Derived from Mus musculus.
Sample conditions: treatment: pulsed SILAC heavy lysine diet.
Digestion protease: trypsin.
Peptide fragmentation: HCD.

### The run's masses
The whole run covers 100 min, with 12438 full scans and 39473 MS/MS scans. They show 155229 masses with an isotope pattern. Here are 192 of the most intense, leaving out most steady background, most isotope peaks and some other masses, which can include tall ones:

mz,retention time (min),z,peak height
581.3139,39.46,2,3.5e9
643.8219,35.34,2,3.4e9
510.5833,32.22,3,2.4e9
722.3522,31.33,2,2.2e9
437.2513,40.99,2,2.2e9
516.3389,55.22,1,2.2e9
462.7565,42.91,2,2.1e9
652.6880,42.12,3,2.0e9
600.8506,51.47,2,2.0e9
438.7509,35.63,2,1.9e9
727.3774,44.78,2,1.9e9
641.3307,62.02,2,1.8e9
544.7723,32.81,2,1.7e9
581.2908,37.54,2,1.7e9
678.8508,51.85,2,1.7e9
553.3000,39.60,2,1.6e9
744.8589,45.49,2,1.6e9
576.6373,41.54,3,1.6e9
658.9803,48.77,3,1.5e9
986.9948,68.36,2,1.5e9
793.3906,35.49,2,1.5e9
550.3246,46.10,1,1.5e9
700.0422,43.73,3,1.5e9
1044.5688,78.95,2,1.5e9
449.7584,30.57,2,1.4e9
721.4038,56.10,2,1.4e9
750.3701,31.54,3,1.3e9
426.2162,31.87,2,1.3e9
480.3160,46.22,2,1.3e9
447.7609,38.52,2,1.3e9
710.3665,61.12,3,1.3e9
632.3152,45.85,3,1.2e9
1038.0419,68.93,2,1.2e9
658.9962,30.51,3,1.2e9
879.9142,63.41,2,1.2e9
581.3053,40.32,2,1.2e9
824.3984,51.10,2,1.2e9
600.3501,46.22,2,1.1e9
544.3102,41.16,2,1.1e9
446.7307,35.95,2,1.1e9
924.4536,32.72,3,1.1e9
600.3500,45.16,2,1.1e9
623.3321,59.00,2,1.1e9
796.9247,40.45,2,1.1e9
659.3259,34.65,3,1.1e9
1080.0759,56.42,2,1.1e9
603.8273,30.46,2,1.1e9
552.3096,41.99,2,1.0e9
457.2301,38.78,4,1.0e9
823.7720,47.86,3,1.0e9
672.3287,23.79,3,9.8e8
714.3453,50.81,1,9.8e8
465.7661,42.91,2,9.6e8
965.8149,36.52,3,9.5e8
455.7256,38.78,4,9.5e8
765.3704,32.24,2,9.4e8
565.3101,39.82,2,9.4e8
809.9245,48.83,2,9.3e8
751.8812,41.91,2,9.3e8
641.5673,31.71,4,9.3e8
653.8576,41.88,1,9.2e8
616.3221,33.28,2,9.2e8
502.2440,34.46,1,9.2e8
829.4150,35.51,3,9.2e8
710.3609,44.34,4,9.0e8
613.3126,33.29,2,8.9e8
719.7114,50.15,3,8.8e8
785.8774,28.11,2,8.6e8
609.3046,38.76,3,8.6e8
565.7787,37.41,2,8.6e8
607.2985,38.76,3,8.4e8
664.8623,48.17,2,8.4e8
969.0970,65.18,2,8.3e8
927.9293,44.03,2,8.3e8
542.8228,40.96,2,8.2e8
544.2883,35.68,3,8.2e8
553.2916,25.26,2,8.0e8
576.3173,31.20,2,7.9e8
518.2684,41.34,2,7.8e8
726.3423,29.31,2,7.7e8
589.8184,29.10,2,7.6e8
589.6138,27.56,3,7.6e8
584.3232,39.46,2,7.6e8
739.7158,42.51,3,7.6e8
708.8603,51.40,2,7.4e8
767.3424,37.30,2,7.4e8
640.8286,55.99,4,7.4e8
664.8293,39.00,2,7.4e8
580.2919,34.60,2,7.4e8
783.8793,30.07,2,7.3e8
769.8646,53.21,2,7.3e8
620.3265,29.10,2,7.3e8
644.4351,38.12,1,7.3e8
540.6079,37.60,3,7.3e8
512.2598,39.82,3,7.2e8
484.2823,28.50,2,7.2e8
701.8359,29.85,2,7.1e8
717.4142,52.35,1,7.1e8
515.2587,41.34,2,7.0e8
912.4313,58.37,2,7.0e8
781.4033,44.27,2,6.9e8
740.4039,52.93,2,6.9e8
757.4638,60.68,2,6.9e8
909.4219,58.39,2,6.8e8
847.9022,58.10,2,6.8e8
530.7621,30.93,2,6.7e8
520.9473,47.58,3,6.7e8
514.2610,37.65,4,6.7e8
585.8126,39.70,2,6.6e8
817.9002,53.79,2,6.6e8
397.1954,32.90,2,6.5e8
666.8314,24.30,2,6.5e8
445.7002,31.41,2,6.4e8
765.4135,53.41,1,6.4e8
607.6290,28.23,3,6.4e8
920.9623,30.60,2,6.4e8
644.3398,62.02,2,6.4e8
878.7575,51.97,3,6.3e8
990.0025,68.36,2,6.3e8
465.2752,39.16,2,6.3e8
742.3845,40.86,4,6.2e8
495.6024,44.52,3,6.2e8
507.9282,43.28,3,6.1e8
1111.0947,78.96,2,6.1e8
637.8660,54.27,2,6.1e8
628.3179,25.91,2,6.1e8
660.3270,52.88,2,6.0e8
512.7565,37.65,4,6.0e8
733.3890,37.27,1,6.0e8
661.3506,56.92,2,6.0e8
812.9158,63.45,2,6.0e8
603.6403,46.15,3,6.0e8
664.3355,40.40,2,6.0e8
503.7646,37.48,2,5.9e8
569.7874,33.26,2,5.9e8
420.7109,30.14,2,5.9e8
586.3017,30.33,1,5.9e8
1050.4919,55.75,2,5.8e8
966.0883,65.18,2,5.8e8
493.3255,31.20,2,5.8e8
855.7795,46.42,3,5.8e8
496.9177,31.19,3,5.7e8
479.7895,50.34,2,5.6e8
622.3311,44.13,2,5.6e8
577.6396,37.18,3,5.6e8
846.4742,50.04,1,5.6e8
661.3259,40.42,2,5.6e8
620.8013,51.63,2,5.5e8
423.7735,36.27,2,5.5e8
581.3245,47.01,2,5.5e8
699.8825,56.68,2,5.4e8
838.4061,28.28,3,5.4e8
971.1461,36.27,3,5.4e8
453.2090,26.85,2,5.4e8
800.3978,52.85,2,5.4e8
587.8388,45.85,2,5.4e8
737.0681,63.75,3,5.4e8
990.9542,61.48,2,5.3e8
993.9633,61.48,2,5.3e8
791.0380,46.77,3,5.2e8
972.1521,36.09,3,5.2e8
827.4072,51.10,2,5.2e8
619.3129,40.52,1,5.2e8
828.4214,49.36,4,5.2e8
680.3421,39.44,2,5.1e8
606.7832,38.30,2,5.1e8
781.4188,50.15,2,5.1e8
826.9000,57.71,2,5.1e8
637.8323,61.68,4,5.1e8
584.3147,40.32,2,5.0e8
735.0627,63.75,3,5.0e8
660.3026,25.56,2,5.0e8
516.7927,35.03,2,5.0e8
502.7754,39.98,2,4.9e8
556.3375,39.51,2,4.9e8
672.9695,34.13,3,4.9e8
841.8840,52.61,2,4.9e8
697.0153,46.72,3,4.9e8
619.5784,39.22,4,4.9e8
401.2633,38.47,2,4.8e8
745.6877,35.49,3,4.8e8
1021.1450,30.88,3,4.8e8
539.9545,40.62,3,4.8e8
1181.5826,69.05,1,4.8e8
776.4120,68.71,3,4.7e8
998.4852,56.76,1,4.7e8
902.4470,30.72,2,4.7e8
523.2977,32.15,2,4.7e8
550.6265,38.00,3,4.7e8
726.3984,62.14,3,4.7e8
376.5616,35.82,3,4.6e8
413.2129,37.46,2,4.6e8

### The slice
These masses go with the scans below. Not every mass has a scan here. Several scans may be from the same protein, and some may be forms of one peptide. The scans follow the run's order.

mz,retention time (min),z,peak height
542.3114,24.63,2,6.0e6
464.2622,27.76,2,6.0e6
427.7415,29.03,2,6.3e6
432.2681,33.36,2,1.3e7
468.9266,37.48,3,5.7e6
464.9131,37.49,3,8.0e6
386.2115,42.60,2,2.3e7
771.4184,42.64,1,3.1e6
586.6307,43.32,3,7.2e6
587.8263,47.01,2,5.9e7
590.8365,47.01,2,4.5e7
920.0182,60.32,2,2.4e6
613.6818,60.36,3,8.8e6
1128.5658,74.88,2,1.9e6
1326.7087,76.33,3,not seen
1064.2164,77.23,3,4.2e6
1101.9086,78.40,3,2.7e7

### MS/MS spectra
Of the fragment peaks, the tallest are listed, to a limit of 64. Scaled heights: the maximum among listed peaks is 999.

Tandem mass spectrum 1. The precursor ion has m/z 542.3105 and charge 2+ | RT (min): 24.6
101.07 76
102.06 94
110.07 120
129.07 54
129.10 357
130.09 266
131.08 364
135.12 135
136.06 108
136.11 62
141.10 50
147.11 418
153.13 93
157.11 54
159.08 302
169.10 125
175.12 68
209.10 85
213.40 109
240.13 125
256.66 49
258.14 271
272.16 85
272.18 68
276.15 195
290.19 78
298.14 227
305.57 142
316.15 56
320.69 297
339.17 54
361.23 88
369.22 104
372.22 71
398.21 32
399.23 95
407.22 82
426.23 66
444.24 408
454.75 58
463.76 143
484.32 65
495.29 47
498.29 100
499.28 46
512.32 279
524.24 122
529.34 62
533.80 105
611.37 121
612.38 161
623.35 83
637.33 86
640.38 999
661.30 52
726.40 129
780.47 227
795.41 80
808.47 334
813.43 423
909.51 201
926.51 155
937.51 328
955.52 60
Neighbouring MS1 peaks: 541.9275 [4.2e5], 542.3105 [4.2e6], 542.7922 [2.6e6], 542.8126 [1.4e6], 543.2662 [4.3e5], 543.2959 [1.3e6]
Best match: REIIQPAEK
Certainty: 99%
Protein: Periostin (Postn, Q62009)
Assignments:
  101.07 Q immonium
  102.06 E immonium
  129.10 y1-H2O
  130.09 y1-NH3
  141.10 internal PA-CO
  147.11 y1
  169.10 internal PA
  256.66 b4++
  258.14 y2-H2O
  276.15 y2
  298.14 internal PAE
  320.69 b5++
  369.22 b6++
  399.23 b3
  426.23 y4-H2O
  444.24 y4
  484.32 a4
  495.29 b4-NH3
  512.32 b4
  533.80 prec-NH3++
  612.38 a5
  623.35 b5-NH3
  640.38 b5
  780.47 a7
  808.47 b7
  909.51 a8
  937.51 b8

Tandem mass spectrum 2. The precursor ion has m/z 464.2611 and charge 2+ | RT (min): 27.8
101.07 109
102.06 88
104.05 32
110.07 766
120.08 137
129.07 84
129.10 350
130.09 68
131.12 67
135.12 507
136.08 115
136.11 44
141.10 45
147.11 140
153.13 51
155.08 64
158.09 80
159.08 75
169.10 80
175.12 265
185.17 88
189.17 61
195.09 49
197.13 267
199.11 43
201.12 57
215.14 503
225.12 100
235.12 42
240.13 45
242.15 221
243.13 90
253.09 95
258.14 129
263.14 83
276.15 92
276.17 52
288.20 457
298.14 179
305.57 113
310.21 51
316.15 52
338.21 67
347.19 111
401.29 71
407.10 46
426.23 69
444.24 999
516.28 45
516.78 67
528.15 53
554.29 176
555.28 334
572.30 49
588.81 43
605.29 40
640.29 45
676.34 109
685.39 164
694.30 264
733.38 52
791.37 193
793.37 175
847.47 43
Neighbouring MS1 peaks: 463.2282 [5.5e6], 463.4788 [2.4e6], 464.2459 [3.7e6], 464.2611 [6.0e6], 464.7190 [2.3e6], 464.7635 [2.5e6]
Relative to scan 1, the neutral mass is about 156.10 Da lighter. Recurring here: that scan's y1, y2 and y4. Shifted by that mass: scan 1's b3 to 243.13 (b2 here).
Best match: EIIQPAEK
Certainty: 99%
Protein: Periostin (Postn, Q62009)
Assignments:
  101.07 Q immonium
  102.06 a1
  129.10 y1-H2O
  130.09 y1-NH3
  147.11 y1
  215.14 a2
  225.12 b2-H2O
  243.13 b2
  258.14 y2-H2O
  276.15 y2
  298.14 internal PAE
  338.21 b3-H2O
  347.19 y3
  426.23 y4-H2O
  444.24 y4
  554.29 y5-H2O
  555.28 y5-NH3
  572.30 y5
  685.39 y6
Apparently also in the isolation window: HDC[Carbamidomethyl]DLLR [z=2] - y1 175.12, b2 253.09, y2 288.20, y3 401.29, b4 528.15, y5 676.34, y6 791.37

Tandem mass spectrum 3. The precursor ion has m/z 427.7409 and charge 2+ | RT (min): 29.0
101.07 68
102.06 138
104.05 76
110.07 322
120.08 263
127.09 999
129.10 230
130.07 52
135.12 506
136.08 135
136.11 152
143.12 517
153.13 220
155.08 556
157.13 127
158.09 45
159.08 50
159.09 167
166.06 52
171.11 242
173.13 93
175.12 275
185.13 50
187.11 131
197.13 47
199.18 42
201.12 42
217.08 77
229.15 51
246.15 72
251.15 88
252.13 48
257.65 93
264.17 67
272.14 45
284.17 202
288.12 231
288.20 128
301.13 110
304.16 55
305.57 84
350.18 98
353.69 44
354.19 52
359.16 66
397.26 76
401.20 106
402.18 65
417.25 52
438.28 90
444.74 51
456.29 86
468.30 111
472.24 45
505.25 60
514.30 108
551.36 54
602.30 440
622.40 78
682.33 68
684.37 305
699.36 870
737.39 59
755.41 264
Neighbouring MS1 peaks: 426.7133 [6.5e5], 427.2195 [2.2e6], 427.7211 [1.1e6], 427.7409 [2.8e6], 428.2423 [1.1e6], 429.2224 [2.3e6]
Best match: VASEALMK[Label:13C(6)]
Certainty: 99%
Protein: Periostin (Postn, Q62009)
Assignments:
  102.06 E immonium
  104.05 M immonium
  135.12 y1-H2O
  136.11 y1-NH3
  143.12 a2
  153.13 y1
  171.11 b2
  284.17 y2
  288.12 internal ASE
  359.16 internal ASEA
  397.26 y3
  401.20 internal SEAL
  468.30 y4
  684.37 y6
  737.39 y7-H2O
  755.41 y7

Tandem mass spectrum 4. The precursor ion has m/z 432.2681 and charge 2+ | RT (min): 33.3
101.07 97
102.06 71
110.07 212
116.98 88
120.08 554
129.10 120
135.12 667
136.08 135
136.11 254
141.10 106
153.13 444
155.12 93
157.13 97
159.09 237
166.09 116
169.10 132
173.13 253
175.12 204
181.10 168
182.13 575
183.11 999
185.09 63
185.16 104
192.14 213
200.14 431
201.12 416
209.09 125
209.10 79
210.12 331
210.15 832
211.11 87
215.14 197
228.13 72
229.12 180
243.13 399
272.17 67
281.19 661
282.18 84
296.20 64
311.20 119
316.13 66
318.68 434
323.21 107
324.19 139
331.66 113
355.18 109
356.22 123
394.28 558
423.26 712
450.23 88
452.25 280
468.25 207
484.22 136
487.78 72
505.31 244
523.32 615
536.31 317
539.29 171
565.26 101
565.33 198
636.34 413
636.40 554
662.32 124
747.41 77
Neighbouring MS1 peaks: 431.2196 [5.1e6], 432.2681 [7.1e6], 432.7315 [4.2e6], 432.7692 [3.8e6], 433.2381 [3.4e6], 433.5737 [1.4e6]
Best match: QVIELAGK[Label:13C(6)]
Certainty: 99%
Protein: Periostin (Postn, Q62009)
Assignments:
  101.07 a1
  102.06 E immonium
  135.12 y1-H2O
  136.11 y1-NH3
  153.13 y1
  192.14 y2-H2O
  200.14 a2
  210.12 b2-H2O
  210.15 y2
  211.11 b2-NH3
  215.14 internal IE-CO
  228.13 b2
  243.13 internal IE
  281.19 y3
  323.21 b3-H2O
  324.19 b3-NH3
  356.22 internal IEL
  394.28 y4
  423.26 prec-H2O++
  452.25 b4-H2O
  505.31 y5-H2O
  523.32 y5
  565.33 b5-H2O
  636.40 y6

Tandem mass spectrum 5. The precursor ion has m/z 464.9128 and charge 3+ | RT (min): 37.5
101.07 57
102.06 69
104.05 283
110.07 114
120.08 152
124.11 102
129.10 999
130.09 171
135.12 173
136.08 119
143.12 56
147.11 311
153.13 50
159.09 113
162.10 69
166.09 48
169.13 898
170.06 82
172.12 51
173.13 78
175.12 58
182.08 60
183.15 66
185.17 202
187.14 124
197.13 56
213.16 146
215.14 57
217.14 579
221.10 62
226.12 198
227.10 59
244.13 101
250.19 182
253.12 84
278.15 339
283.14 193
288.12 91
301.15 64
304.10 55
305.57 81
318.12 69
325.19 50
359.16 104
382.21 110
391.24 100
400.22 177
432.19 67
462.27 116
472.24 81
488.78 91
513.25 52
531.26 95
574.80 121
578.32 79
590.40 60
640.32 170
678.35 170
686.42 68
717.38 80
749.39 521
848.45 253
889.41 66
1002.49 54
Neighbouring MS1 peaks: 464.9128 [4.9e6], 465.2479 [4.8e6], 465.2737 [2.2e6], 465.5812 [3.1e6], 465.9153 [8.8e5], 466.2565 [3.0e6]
Best match: IMGDKVASEALMK
Certainty: 99%
Protein: Periostin (Postn, Q62009)
Assignments:
  102.06 E immonium
  104.05 M immonium
  129.10 y1-H2O
  130.09 y1-NH3
  147.11 y1
  217.14 a2
  278.15 y2
  288.12 internal ASE
  301.15 internal GDK
  304.10 internal MGD
  359.16 internal ASEA
  391.24 y3
  400.22 internal GDKV
  432.19 internal MGDK
  462.27 y4
  488.78 y9++
  574.80 y11++
  640.32 y12++
  678.35 y6
  749.39 y7
  848.45 y8
  1002.49 b10

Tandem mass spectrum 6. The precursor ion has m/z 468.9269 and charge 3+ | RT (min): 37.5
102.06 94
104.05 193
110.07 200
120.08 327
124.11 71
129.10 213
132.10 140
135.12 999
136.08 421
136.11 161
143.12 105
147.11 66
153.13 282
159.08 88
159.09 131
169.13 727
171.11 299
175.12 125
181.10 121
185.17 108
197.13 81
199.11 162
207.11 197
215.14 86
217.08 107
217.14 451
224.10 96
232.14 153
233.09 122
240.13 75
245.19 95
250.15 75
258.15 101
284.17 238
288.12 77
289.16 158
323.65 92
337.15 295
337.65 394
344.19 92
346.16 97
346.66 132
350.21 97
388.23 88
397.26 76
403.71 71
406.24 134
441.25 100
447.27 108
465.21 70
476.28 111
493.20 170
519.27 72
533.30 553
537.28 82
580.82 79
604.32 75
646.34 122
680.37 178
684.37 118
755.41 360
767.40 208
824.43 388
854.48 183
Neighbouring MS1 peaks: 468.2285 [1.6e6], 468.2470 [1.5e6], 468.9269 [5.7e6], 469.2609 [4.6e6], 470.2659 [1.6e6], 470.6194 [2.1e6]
Relative to scan 3, this peptide measures about 550.29 Da heavier. Shared peaks include that scan's y1, y2, y3, y6 and y7.
Best match: IMGDK[Label:13C(6)]VASEALMK[Label:13C(6)]
Certainty: 99%
Protein: Periostin (Postn, Q62009)
Assignments:
  102.06 E immonium
  104.05 M immonium
  135.12 y1-H2O
  136.11 y1-NH3
  153.13 y1
  217.14 a2
  284.17 y2
  397.26 y3
  580.82 y11++
  646.34 y12++
  684.37 y6
  755.41 y7
  854.48 y8

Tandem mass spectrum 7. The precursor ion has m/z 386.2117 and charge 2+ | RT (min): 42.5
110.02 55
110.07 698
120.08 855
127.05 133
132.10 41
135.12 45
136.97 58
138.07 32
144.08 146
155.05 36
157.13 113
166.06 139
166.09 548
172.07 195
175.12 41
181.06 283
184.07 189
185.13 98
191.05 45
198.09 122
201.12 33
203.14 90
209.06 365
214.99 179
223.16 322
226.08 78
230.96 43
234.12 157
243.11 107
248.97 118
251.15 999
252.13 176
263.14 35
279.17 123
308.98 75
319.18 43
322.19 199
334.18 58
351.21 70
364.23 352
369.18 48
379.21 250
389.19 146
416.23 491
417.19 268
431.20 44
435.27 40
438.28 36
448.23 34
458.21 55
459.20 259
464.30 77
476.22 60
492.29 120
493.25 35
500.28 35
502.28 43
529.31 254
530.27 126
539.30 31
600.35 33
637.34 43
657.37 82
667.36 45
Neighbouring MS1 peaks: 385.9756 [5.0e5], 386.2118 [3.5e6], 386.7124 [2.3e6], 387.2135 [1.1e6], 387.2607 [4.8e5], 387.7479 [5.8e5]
Best match: NGAIHIF
Certainty: 99%
Protein: Periostin (Postn, Q62009)
Assignments:
  110.07 H immonium
  120.08 F immonium
  144.08 a2
  155.05 b2-NH3
  166.09 y1
  172.07 b2
  226.08 b3-NH3
  243.11 b3
  279.17 y2
  322.19 internal AIH
  364.23 internal IHI
  379.21 internal GAIH
  416.23 y3
  435.27 internal AIHI
  476.22 b5-NH3
  493.25 b5
  529.31 y4
  600.35 y5
  657.37 y6

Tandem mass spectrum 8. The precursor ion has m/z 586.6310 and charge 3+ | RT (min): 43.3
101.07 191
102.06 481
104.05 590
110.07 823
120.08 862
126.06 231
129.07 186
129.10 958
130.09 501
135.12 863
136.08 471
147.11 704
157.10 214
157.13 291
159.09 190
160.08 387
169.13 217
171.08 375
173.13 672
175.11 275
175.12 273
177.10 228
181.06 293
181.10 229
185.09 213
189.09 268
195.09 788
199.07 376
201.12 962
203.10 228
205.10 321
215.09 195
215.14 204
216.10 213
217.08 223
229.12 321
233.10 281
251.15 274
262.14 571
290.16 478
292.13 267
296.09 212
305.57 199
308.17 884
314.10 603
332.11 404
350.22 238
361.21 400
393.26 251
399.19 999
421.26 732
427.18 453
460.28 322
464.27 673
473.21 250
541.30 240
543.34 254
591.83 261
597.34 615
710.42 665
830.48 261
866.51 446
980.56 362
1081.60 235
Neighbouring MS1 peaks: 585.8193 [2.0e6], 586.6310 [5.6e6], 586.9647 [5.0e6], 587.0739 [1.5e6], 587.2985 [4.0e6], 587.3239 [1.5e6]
Best match: ESDIMTTNGVIHVVDK
Certainty: 99%
Protein: Periostin (Postn, Q62009)
Assignments:
  102.06 a1
  104.05 M immonium
  110.07 H immonium
  129.10 y1-H2O
  130.09 y1-NH3
  147.11 y1
  189.09 a2
  199.07 b2-H2O
  217.08 b2
  262.14 y2
  314.10 b3-H2O
  332.11 b3
  350.22 internal VIH
  361.21 y3
  427.18 b4-H2O
  460.28 y4
  541.30 y10++
  591.83 y11++
  597.34 y5
  710.42 y6
  866.51 y8
  980.56 y9
  1081.60 y10

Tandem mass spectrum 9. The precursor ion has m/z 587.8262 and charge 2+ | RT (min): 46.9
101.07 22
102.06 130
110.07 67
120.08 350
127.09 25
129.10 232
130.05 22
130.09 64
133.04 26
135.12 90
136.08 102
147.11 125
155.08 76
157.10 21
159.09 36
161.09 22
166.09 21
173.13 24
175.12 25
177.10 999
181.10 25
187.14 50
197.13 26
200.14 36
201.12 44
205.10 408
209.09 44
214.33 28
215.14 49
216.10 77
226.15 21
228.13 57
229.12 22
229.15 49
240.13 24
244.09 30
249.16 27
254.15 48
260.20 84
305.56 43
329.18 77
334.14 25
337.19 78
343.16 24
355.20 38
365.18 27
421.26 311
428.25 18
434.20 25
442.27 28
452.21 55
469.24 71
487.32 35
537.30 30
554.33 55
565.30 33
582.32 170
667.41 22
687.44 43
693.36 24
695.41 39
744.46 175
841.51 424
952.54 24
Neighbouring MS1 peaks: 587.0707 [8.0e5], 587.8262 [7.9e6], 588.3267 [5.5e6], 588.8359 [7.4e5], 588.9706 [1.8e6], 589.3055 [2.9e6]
Best match: GFEPGVTNILK
Certainty: 99%
Protein: Periostin (Postn, Q62009)
Assignments:
  102.06 E immonium
  120.08 F immonium
  127.09 internal PG-CO
  129.10 y1-H2O
  130.09 y1-NH3
  147.11 y1
  155.08 internal PG
  157.10 internal GV
  173.13 internal VT-CO
  177.10 a2
  200.14 internal NI-CO
  201.12 internal VT
  205.10 b2
  216.10 internal TN
  228.13 internal NI
  254.15 internal PGV
  260.20 y2
  329.18 internal TNI
  334.14 b3
  355.20 internal PGVT
  421.26 y8++
  428.25 internal VTNI
  442.27 internal TNIL
  469.24 internal PGVTN
  487.32 y4
  582.32 internal PGVTNI
  687.44 y6
  744.46 y7
  841.51 y8
  952.54 y9-H2O

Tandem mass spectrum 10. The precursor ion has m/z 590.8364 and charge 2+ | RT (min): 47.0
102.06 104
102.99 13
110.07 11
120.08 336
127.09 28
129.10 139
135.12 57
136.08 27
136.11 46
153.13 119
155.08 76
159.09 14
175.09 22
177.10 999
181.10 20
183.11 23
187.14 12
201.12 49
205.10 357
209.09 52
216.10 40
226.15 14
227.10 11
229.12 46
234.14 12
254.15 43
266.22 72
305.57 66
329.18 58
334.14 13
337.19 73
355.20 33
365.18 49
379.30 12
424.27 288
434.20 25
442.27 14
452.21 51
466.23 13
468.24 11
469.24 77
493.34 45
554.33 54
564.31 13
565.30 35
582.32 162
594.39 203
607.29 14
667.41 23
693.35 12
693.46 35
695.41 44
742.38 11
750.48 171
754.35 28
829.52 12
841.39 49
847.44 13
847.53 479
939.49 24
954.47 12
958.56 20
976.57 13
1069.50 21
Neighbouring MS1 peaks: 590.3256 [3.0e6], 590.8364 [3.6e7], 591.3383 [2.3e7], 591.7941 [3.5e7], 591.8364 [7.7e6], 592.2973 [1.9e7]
Relative to scan 9, the neutral mass is about 6.02 Da heavier. The peaks in common include that scan's b2 and b3. Shifted by that mass: that scan's y1 to 153.13, y2 to 266.22, y4 to 493.34, y6 to 693.46, y7 to 750.48.
Best match: GFEPGVTNILK[Label:13C(6)]
Certainty: 99%
Protein: Periostin (Postn, Q62009)
Assignments:
  102.06 E immonium
  120.08 F immonium
  127.09 internal PG-CO
  135.12 y1-H2O
  136.11 y1-NH3
  153.13 y1
  155.08 internal PG
  177.10 a2
  183.11 internal VT-H2O
  201.12 internal VT
  205.10 b2
  209.09 internal EP-H2O
  216.10 internal TN
  227.10 internal EP
  254.15 internal PGV
  266.22 y2
  329.18 internal TNI
  334.14 b3
  355.20 internal PGVT
  379.30 y3
  424.27 y8++
  442.27 internal TNIL
  469.24 internal PGVTN
  493.34 y4
  582.32 prec-NH3++
  594.39 y5
  693.46 y6
  750.48 y7
  829.52 y8-H2O
  847.53 y8
  958.56 y9-H2O
  976.57 y9

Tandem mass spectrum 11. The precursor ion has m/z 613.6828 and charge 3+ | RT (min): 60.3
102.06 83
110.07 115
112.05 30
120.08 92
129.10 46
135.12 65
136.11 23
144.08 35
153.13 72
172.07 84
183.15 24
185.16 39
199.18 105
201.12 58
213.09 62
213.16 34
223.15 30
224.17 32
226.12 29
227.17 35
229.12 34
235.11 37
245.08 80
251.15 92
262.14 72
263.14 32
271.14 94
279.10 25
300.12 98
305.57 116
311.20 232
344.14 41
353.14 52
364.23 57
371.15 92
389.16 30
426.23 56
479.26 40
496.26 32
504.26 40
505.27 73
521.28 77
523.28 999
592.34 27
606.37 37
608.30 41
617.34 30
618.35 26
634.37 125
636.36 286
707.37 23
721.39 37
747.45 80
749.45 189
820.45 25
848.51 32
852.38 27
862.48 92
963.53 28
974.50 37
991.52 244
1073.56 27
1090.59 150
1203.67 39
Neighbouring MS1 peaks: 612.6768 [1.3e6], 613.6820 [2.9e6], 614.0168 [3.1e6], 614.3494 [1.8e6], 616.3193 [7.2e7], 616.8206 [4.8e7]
Best match: NGVIHLIDEVLIPDSAK[Label:13C(6)]
Certainty: 99%
Protein: Periostin (Postn, Q62009)
Assignments:
  102.06 E immonium
  110.07 H immonium
  135.12 y1-H2O
  136.11 y1-NH3
  144.08 a2
  153.13 y1
  172.07 b2
  185.16 internal VI-CO
  199.18 internal LI-CO
  201.12 internal ID-CO
  213.09 internal PD
  213.16 internal VI
  223.15 internal IH-CO
  224.17 y2
  227.17 internal LI
  229.12 internal ID
  245.08 internal DE
  251.15 internal IH
  262.14 y5++
  271.14 b3
  300.12 internal PDS
  311.20 y3
  344.14 internal DEV
  364.23 internal IHL
  371.15 internal PDSA
  426.23 y4
  479.26 internal HLID
  496.26 b9++
  504.26 b5-NH3
  505.27 y5-H2O
  521.28 b5
  523.28 y5
  606.37 a6
  617.34 b6-NH3
  618.35 y6-H2O
  634.37 b6
  636.36 y6
  747.45 b7
  749.45 y7
  848.51 y8
  862.48 b8
  963.53 a9
  974.50 b9-NH3
  991.52 b9
  1073.56 b10-NH3
  1090.59 b10
  1203.67 b11

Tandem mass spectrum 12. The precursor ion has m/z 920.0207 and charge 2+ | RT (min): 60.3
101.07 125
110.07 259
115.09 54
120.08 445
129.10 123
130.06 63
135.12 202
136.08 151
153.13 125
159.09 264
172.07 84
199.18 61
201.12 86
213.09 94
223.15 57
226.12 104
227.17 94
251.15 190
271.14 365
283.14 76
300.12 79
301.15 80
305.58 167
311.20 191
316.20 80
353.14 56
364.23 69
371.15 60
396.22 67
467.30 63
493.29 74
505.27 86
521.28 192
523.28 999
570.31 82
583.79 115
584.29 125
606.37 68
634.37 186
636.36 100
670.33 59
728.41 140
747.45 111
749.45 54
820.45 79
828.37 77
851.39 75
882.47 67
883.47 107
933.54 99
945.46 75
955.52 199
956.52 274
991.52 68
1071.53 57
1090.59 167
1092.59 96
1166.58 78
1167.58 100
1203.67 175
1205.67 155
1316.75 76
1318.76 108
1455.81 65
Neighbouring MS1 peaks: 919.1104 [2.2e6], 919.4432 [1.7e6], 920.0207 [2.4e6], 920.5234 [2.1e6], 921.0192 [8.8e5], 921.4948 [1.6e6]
The same neutral mass as scan 11, in a different charge state and at about the same time. The peaks in common include scan 11's b9, b10, b11, y1, y3, y5, y6 and y7.
Best match: NGVIHLIDEVLIPDSAK[Label:13C(6)]
Certainty: 99%
Protein: Periostin (Postn, Q62009)
Assignments:
  110.07 H immonium
  135.12 y1-H2O
  153.13 y1
  172.07 b2
  199.18 internal LI-CO
  213.09 internal PD
  223.15 internal IH-CO
  227.17 internal LI
  251.15 internal IH
  271.14 b3
  300.12 internal PDS
  311.20 y3
  364.23 internal IHL
  371.15 internal PDSA
  493.29 a5
  505.27 y5-H2O
  521.28 b5
  523.28 y5
  606.37 a6
  634.37 b6
  636.36 y6
  728.41 y13++
  747.45 b7
  749.45 y7
  991.52 b9
  1090.59 b10
  1092.59 y10
  1203.67 b11
  1205.67 y11
  1316.75 b12
  1318.76 y12
  1455.81 y13

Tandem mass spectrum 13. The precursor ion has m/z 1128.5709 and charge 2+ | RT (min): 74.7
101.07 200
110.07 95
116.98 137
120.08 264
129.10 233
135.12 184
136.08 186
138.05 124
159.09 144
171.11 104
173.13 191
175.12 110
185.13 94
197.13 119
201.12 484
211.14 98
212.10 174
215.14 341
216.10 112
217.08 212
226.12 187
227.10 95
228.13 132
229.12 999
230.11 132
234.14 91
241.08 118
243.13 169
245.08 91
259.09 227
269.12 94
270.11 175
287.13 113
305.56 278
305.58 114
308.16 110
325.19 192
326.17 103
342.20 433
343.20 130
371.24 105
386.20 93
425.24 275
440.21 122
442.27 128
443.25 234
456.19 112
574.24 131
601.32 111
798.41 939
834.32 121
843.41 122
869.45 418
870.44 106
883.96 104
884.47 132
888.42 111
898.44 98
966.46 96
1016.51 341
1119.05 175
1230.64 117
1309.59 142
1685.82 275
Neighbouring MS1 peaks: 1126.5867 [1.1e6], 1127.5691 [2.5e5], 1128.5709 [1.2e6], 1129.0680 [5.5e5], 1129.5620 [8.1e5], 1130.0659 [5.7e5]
Best match: DLLTQPGDWTLFAPTNDAFK[Label:13C(6)]
Certainty: 90%
Protein: Periostin (Postn, Q62009)
Assignments:
  101.07 Q immonium
  120.08 F immonium
  135.12 y1-H2O
  159.09 W immonium
  197.13 internal LT-H2O
  201.12 a2
  212.10 internal TQ-H2O
  215.14 internal LT
  216.10 internal TN
  226.12 internal QP
  229.12 b2
  230.11 internal TQ
  270.11 internal PGD
  325.19 internal LTQ-H2O
  342.20 b3
  343.20 internal LTQ
  371.24 y3
  425.24 b4-H2O
  443.25 b4
  456.19 internal PGDW
  798.41 y7
  843.41 y15++
  869.45 y8
  898.44 y16-H2O++
  1016.51 y9
  1230.64 y11
  1685.82 y15

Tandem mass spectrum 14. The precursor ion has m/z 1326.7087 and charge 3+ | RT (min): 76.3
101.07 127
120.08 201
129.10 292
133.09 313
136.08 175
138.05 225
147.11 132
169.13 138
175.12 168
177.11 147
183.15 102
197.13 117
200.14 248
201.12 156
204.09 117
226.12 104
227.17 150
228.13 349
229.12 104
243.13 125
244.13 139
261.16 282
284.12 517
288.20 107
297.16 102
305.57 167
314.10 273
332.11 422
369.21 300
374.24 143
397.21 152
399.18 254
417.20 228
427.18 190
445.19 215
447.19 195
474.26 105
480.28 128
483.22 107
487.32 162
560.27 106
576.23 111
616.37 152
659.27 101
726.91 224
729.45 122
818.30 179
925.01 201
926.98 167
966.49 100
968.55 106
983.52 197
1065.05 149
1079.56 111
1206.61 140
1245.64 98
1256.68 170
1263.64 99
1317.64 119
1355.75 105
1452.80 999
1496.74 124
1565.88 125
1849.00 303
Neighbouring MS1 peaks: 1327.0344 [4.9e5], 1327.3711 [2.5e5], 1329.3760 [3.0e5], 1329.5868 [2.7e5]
Best match: ESDIMTTNGVIHVVDKLLYPADIPVGNDQLLELLNK with an M+1 precursor
Certainty: 90%
Protein: Periostin (Postn, Q62009)
Assignments:
  101.07 Q immonium
  129.10 y1-H2O
  136.08 Y immonium
  147.11 y1
  169.13 internal PV-CO
  197.13 internal PV
  200.14 internal LN-CO
  201.12 internal DI-CO
  227.17 internal LL
  228.13 internal LN
  229.12 internal DI
  243.13 internal LE
  244.13 y2-NH3
  261.16 y2
  284.12 internal PAD
  314.10 b3-H2O
  332.11 b3
  374.24 y3
  397.21 internal PADI
  417.20 a4
  427.18 b4-H2O
  445.19 b4
  447.19 internal SDIM
  483.22 internal PVGND
  487.32 y4
  576.23 b5
  616.37 y5
  659.27 b6-H2O
  726.91 y13++
  729.45 y6
  925.01 y17++
  926.98 b17++
  983.52 b18++
  1065.05 b19++
  1206.61 b22++
  1256.68 y11
  1355.75 y12
  1452.80 y13
  1496.74 b14
  1565.88 y14
  1849.00 y17

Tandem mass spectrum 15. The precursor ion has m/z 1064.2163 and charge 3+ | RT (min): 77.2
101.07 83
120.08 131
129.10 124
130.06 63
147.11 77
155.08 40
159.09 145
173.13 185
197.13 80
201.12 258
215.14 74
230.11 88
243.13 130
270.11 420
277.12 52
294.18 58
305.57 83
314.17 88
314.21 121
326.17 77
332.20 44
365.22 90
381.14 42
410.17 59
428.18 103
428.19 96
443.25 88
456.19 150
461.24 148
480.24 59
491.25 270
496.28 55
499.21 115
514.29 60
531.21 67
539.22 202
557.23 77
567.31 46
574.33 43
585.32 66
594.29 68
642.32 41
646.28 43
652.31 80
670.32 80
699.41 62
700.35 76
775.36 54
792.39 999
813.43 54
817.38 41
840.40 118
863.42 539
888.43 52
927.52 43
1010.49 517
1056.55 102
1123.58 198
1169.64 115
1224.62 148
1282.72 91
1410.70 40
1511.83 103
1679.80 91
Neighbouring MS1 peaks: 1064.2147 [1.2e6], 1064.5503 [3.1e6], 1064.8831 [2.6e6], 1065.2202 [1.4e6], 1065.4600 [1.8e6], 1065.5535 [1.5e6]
Best match: SLLEAADLKDLLTQPGDWTLFAPTNDAFK
Certainty: 99%
Protein: Periostin (Postn, Q62009)
Assignments:
  101.07 Q immonium
  120.08 F immonium
  129.10 y1-H2O
  147.11 y1
  155.08 internal PG
  159.09 W immonium
  173.13 a2
  197.13 internal LT-H2O
  201.12 b2
  215.14 internal LT
  230.11 internal TQ
  243.13 internal LE
  270.11 internal PGD
  294.18 y2
  314.17 internal LEA
  314.21 b3
  332.20 internal LFA
  365.22 y3
  428.18 internal PTND
  443.25 b4
  456.19 internal PGDW
  480.24 y4
  496.28 b5-H2O
  499.21 internal PTNDA
  514.29 b5
  557.23 internal PGDWT
  567.31 b6-H2O
  585.32 b6
  594.29 y5
  646.28 internal PTNDAF
  670.32 internal PGDWTL
  700.35 b7
  775.36 y7-NH3
  792.39 y7
  813.43 b8
  840.40 y15++
  863.42 y8
  1010.49 y9
  1056.55 b10
  1123.58 y10
  1169.64 b11
  1224.62 y11
  1282.72 b12
  1410.70 y12
  1511.83 b14
  1679.80 y15

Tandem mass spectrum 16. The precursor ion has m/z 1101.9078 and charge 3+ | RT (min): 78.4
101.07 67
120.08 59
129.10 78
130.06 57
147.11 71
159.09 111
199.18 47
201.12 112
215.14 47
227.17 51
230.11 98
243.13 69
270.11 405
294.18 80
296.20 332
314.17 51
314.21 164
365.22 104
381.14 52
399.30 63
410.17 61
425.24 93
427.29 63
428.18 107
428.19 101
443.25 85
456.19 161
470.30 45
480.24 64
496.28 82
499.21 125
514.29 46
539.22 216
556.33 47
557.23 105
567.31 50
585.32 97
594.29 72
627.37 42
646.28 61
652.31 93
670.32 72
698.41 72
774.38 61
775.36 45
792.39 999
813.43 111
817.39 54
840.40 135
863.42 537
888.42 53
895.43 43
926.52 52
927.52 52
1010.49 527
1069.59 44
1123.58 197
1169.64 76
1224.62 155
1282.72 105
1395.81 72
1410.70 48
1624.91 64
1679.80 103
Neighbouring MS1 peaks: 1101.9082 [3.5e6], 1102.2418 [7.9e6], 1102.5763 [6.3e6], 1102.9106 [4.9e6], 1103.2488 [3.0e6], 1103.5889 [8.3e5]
Relative to scan 15, the neutral mass is about 113.07 Da heavier. Recurring here: scan 15's y7, y8, y9, y10, y11, y12, y15 and y15++. Moved by the same mass: that scan's b2 to 314.21 (b3 here), b3 to 427.29 (b4 here), b4 to 556.33 (b5 here), b5 to 627.37 (b6 here), b6 to 698.41 (b7 here).
Best match: LSLLEAADLKDLLTQPGDWTLFAPTNDAFK
Certainty: 99%
Protein: Periostin (Postn, Q62009)
Assignments:
  101.07 Q immonium
  120.08 F immonium
  129.10 y1-H2O
  147.11 y1
  159.09 W immonium
  199.18 internal LL-CO
  201.12 b2
  215.14 internal LT
  227.17 internal LL
  230.11 internal TQ
  243.13 internal LE
  270.11 internal PGD
  294.18 y2
  296.20 b3-H2O
  314.17 internal LEA
  314.21 b3
  365.22 y3
  399.30 a4
  427.29 b4
  428.18 internal PTND
  443.25 internal SLLE
  456.19 internal PGDW
  470.30 internal LKDL
  480.24 y4
  499.21 internal PTNDA
  556.33 b5
  557.23 internal PGDWT
  585.32 b11++
  594.29 y5
  627.37 b6
  646.28 internal PTNDAF
  670.32 internal PGDWTL
  698.41 b7
  774.38 y7-H2O
  775.36 y7-NH3
  792.39 y7
  813.43 b8
  840.40 y15++
  863.42 y8
  895.43 y16-H2O++
  926.52 b9
  927.52 b9 M+1
  1010.49 y9
  1123.58 y10
  1169.64 b11
  1224.62 y11
  1282.72 b12
  1395.81 b13
  1410.70 y12
  1624.91 b15
  1679.80 y15

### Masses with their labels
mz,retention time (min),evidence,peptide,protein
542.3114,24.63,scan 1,REIIQPAEK,Postn
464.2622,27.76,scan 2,EIIQPAEK,Postn
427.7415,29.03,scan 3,VASEALMK[Label:13C(6)],Postn
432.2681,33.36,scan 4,QVIELAGK[Label:13C(6)],Postn
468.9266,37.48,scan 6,IMGDK[Label:13C(6)]VASEALMK[Label:13C(6)],Postn
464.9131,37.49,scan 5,IMGDKVASEALMK,Postn
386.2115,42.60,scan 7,NGAIHIF,Postn
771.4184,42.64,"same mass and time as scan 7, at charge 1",NGAIHIF,Postn
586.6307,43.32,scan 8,ESDIMTTNGVIHVVDK,Postn
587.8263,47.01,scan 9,GFEPGVTNILK,Postn
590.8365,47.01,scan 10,GFEPGVTNILK[Label:13C(6)],Postn
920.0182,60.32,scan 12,NGVIHLIDEVLIPDSAK[Label:13C(6)],Postn
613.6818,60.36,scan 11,NGVIHLIDEVLIPDSAK[Label:13C(6)],Postn
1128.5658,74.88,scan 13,DLLTQPGDWTLFAPTNDAFK[Label:13C(6)],Postn
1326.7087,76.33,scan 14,ESDIMTTNGVIHVVDKLLYPADIPVGNDQLLELLNK with an M+1 precursor,Postn
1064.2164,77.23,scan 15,SLLEAADLKDLLTQPGDWTLFAPTNDAFK,Postn
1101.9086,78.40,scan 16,LSLLEAADLKDLLTQPGDWTLFAPTNDAFK,Postn

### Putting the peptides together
- Scans 1, 2, 3, 4, 5, 6, 7, 8, 9, 10, 11, 12, 13, 14, 15 and 16: 13 peptides of Periostin (Postn, Q62009). These scans cover residues 292-304, 357-381, 484-499, 515-544, 578-588 and 613-648 of its 838 residues.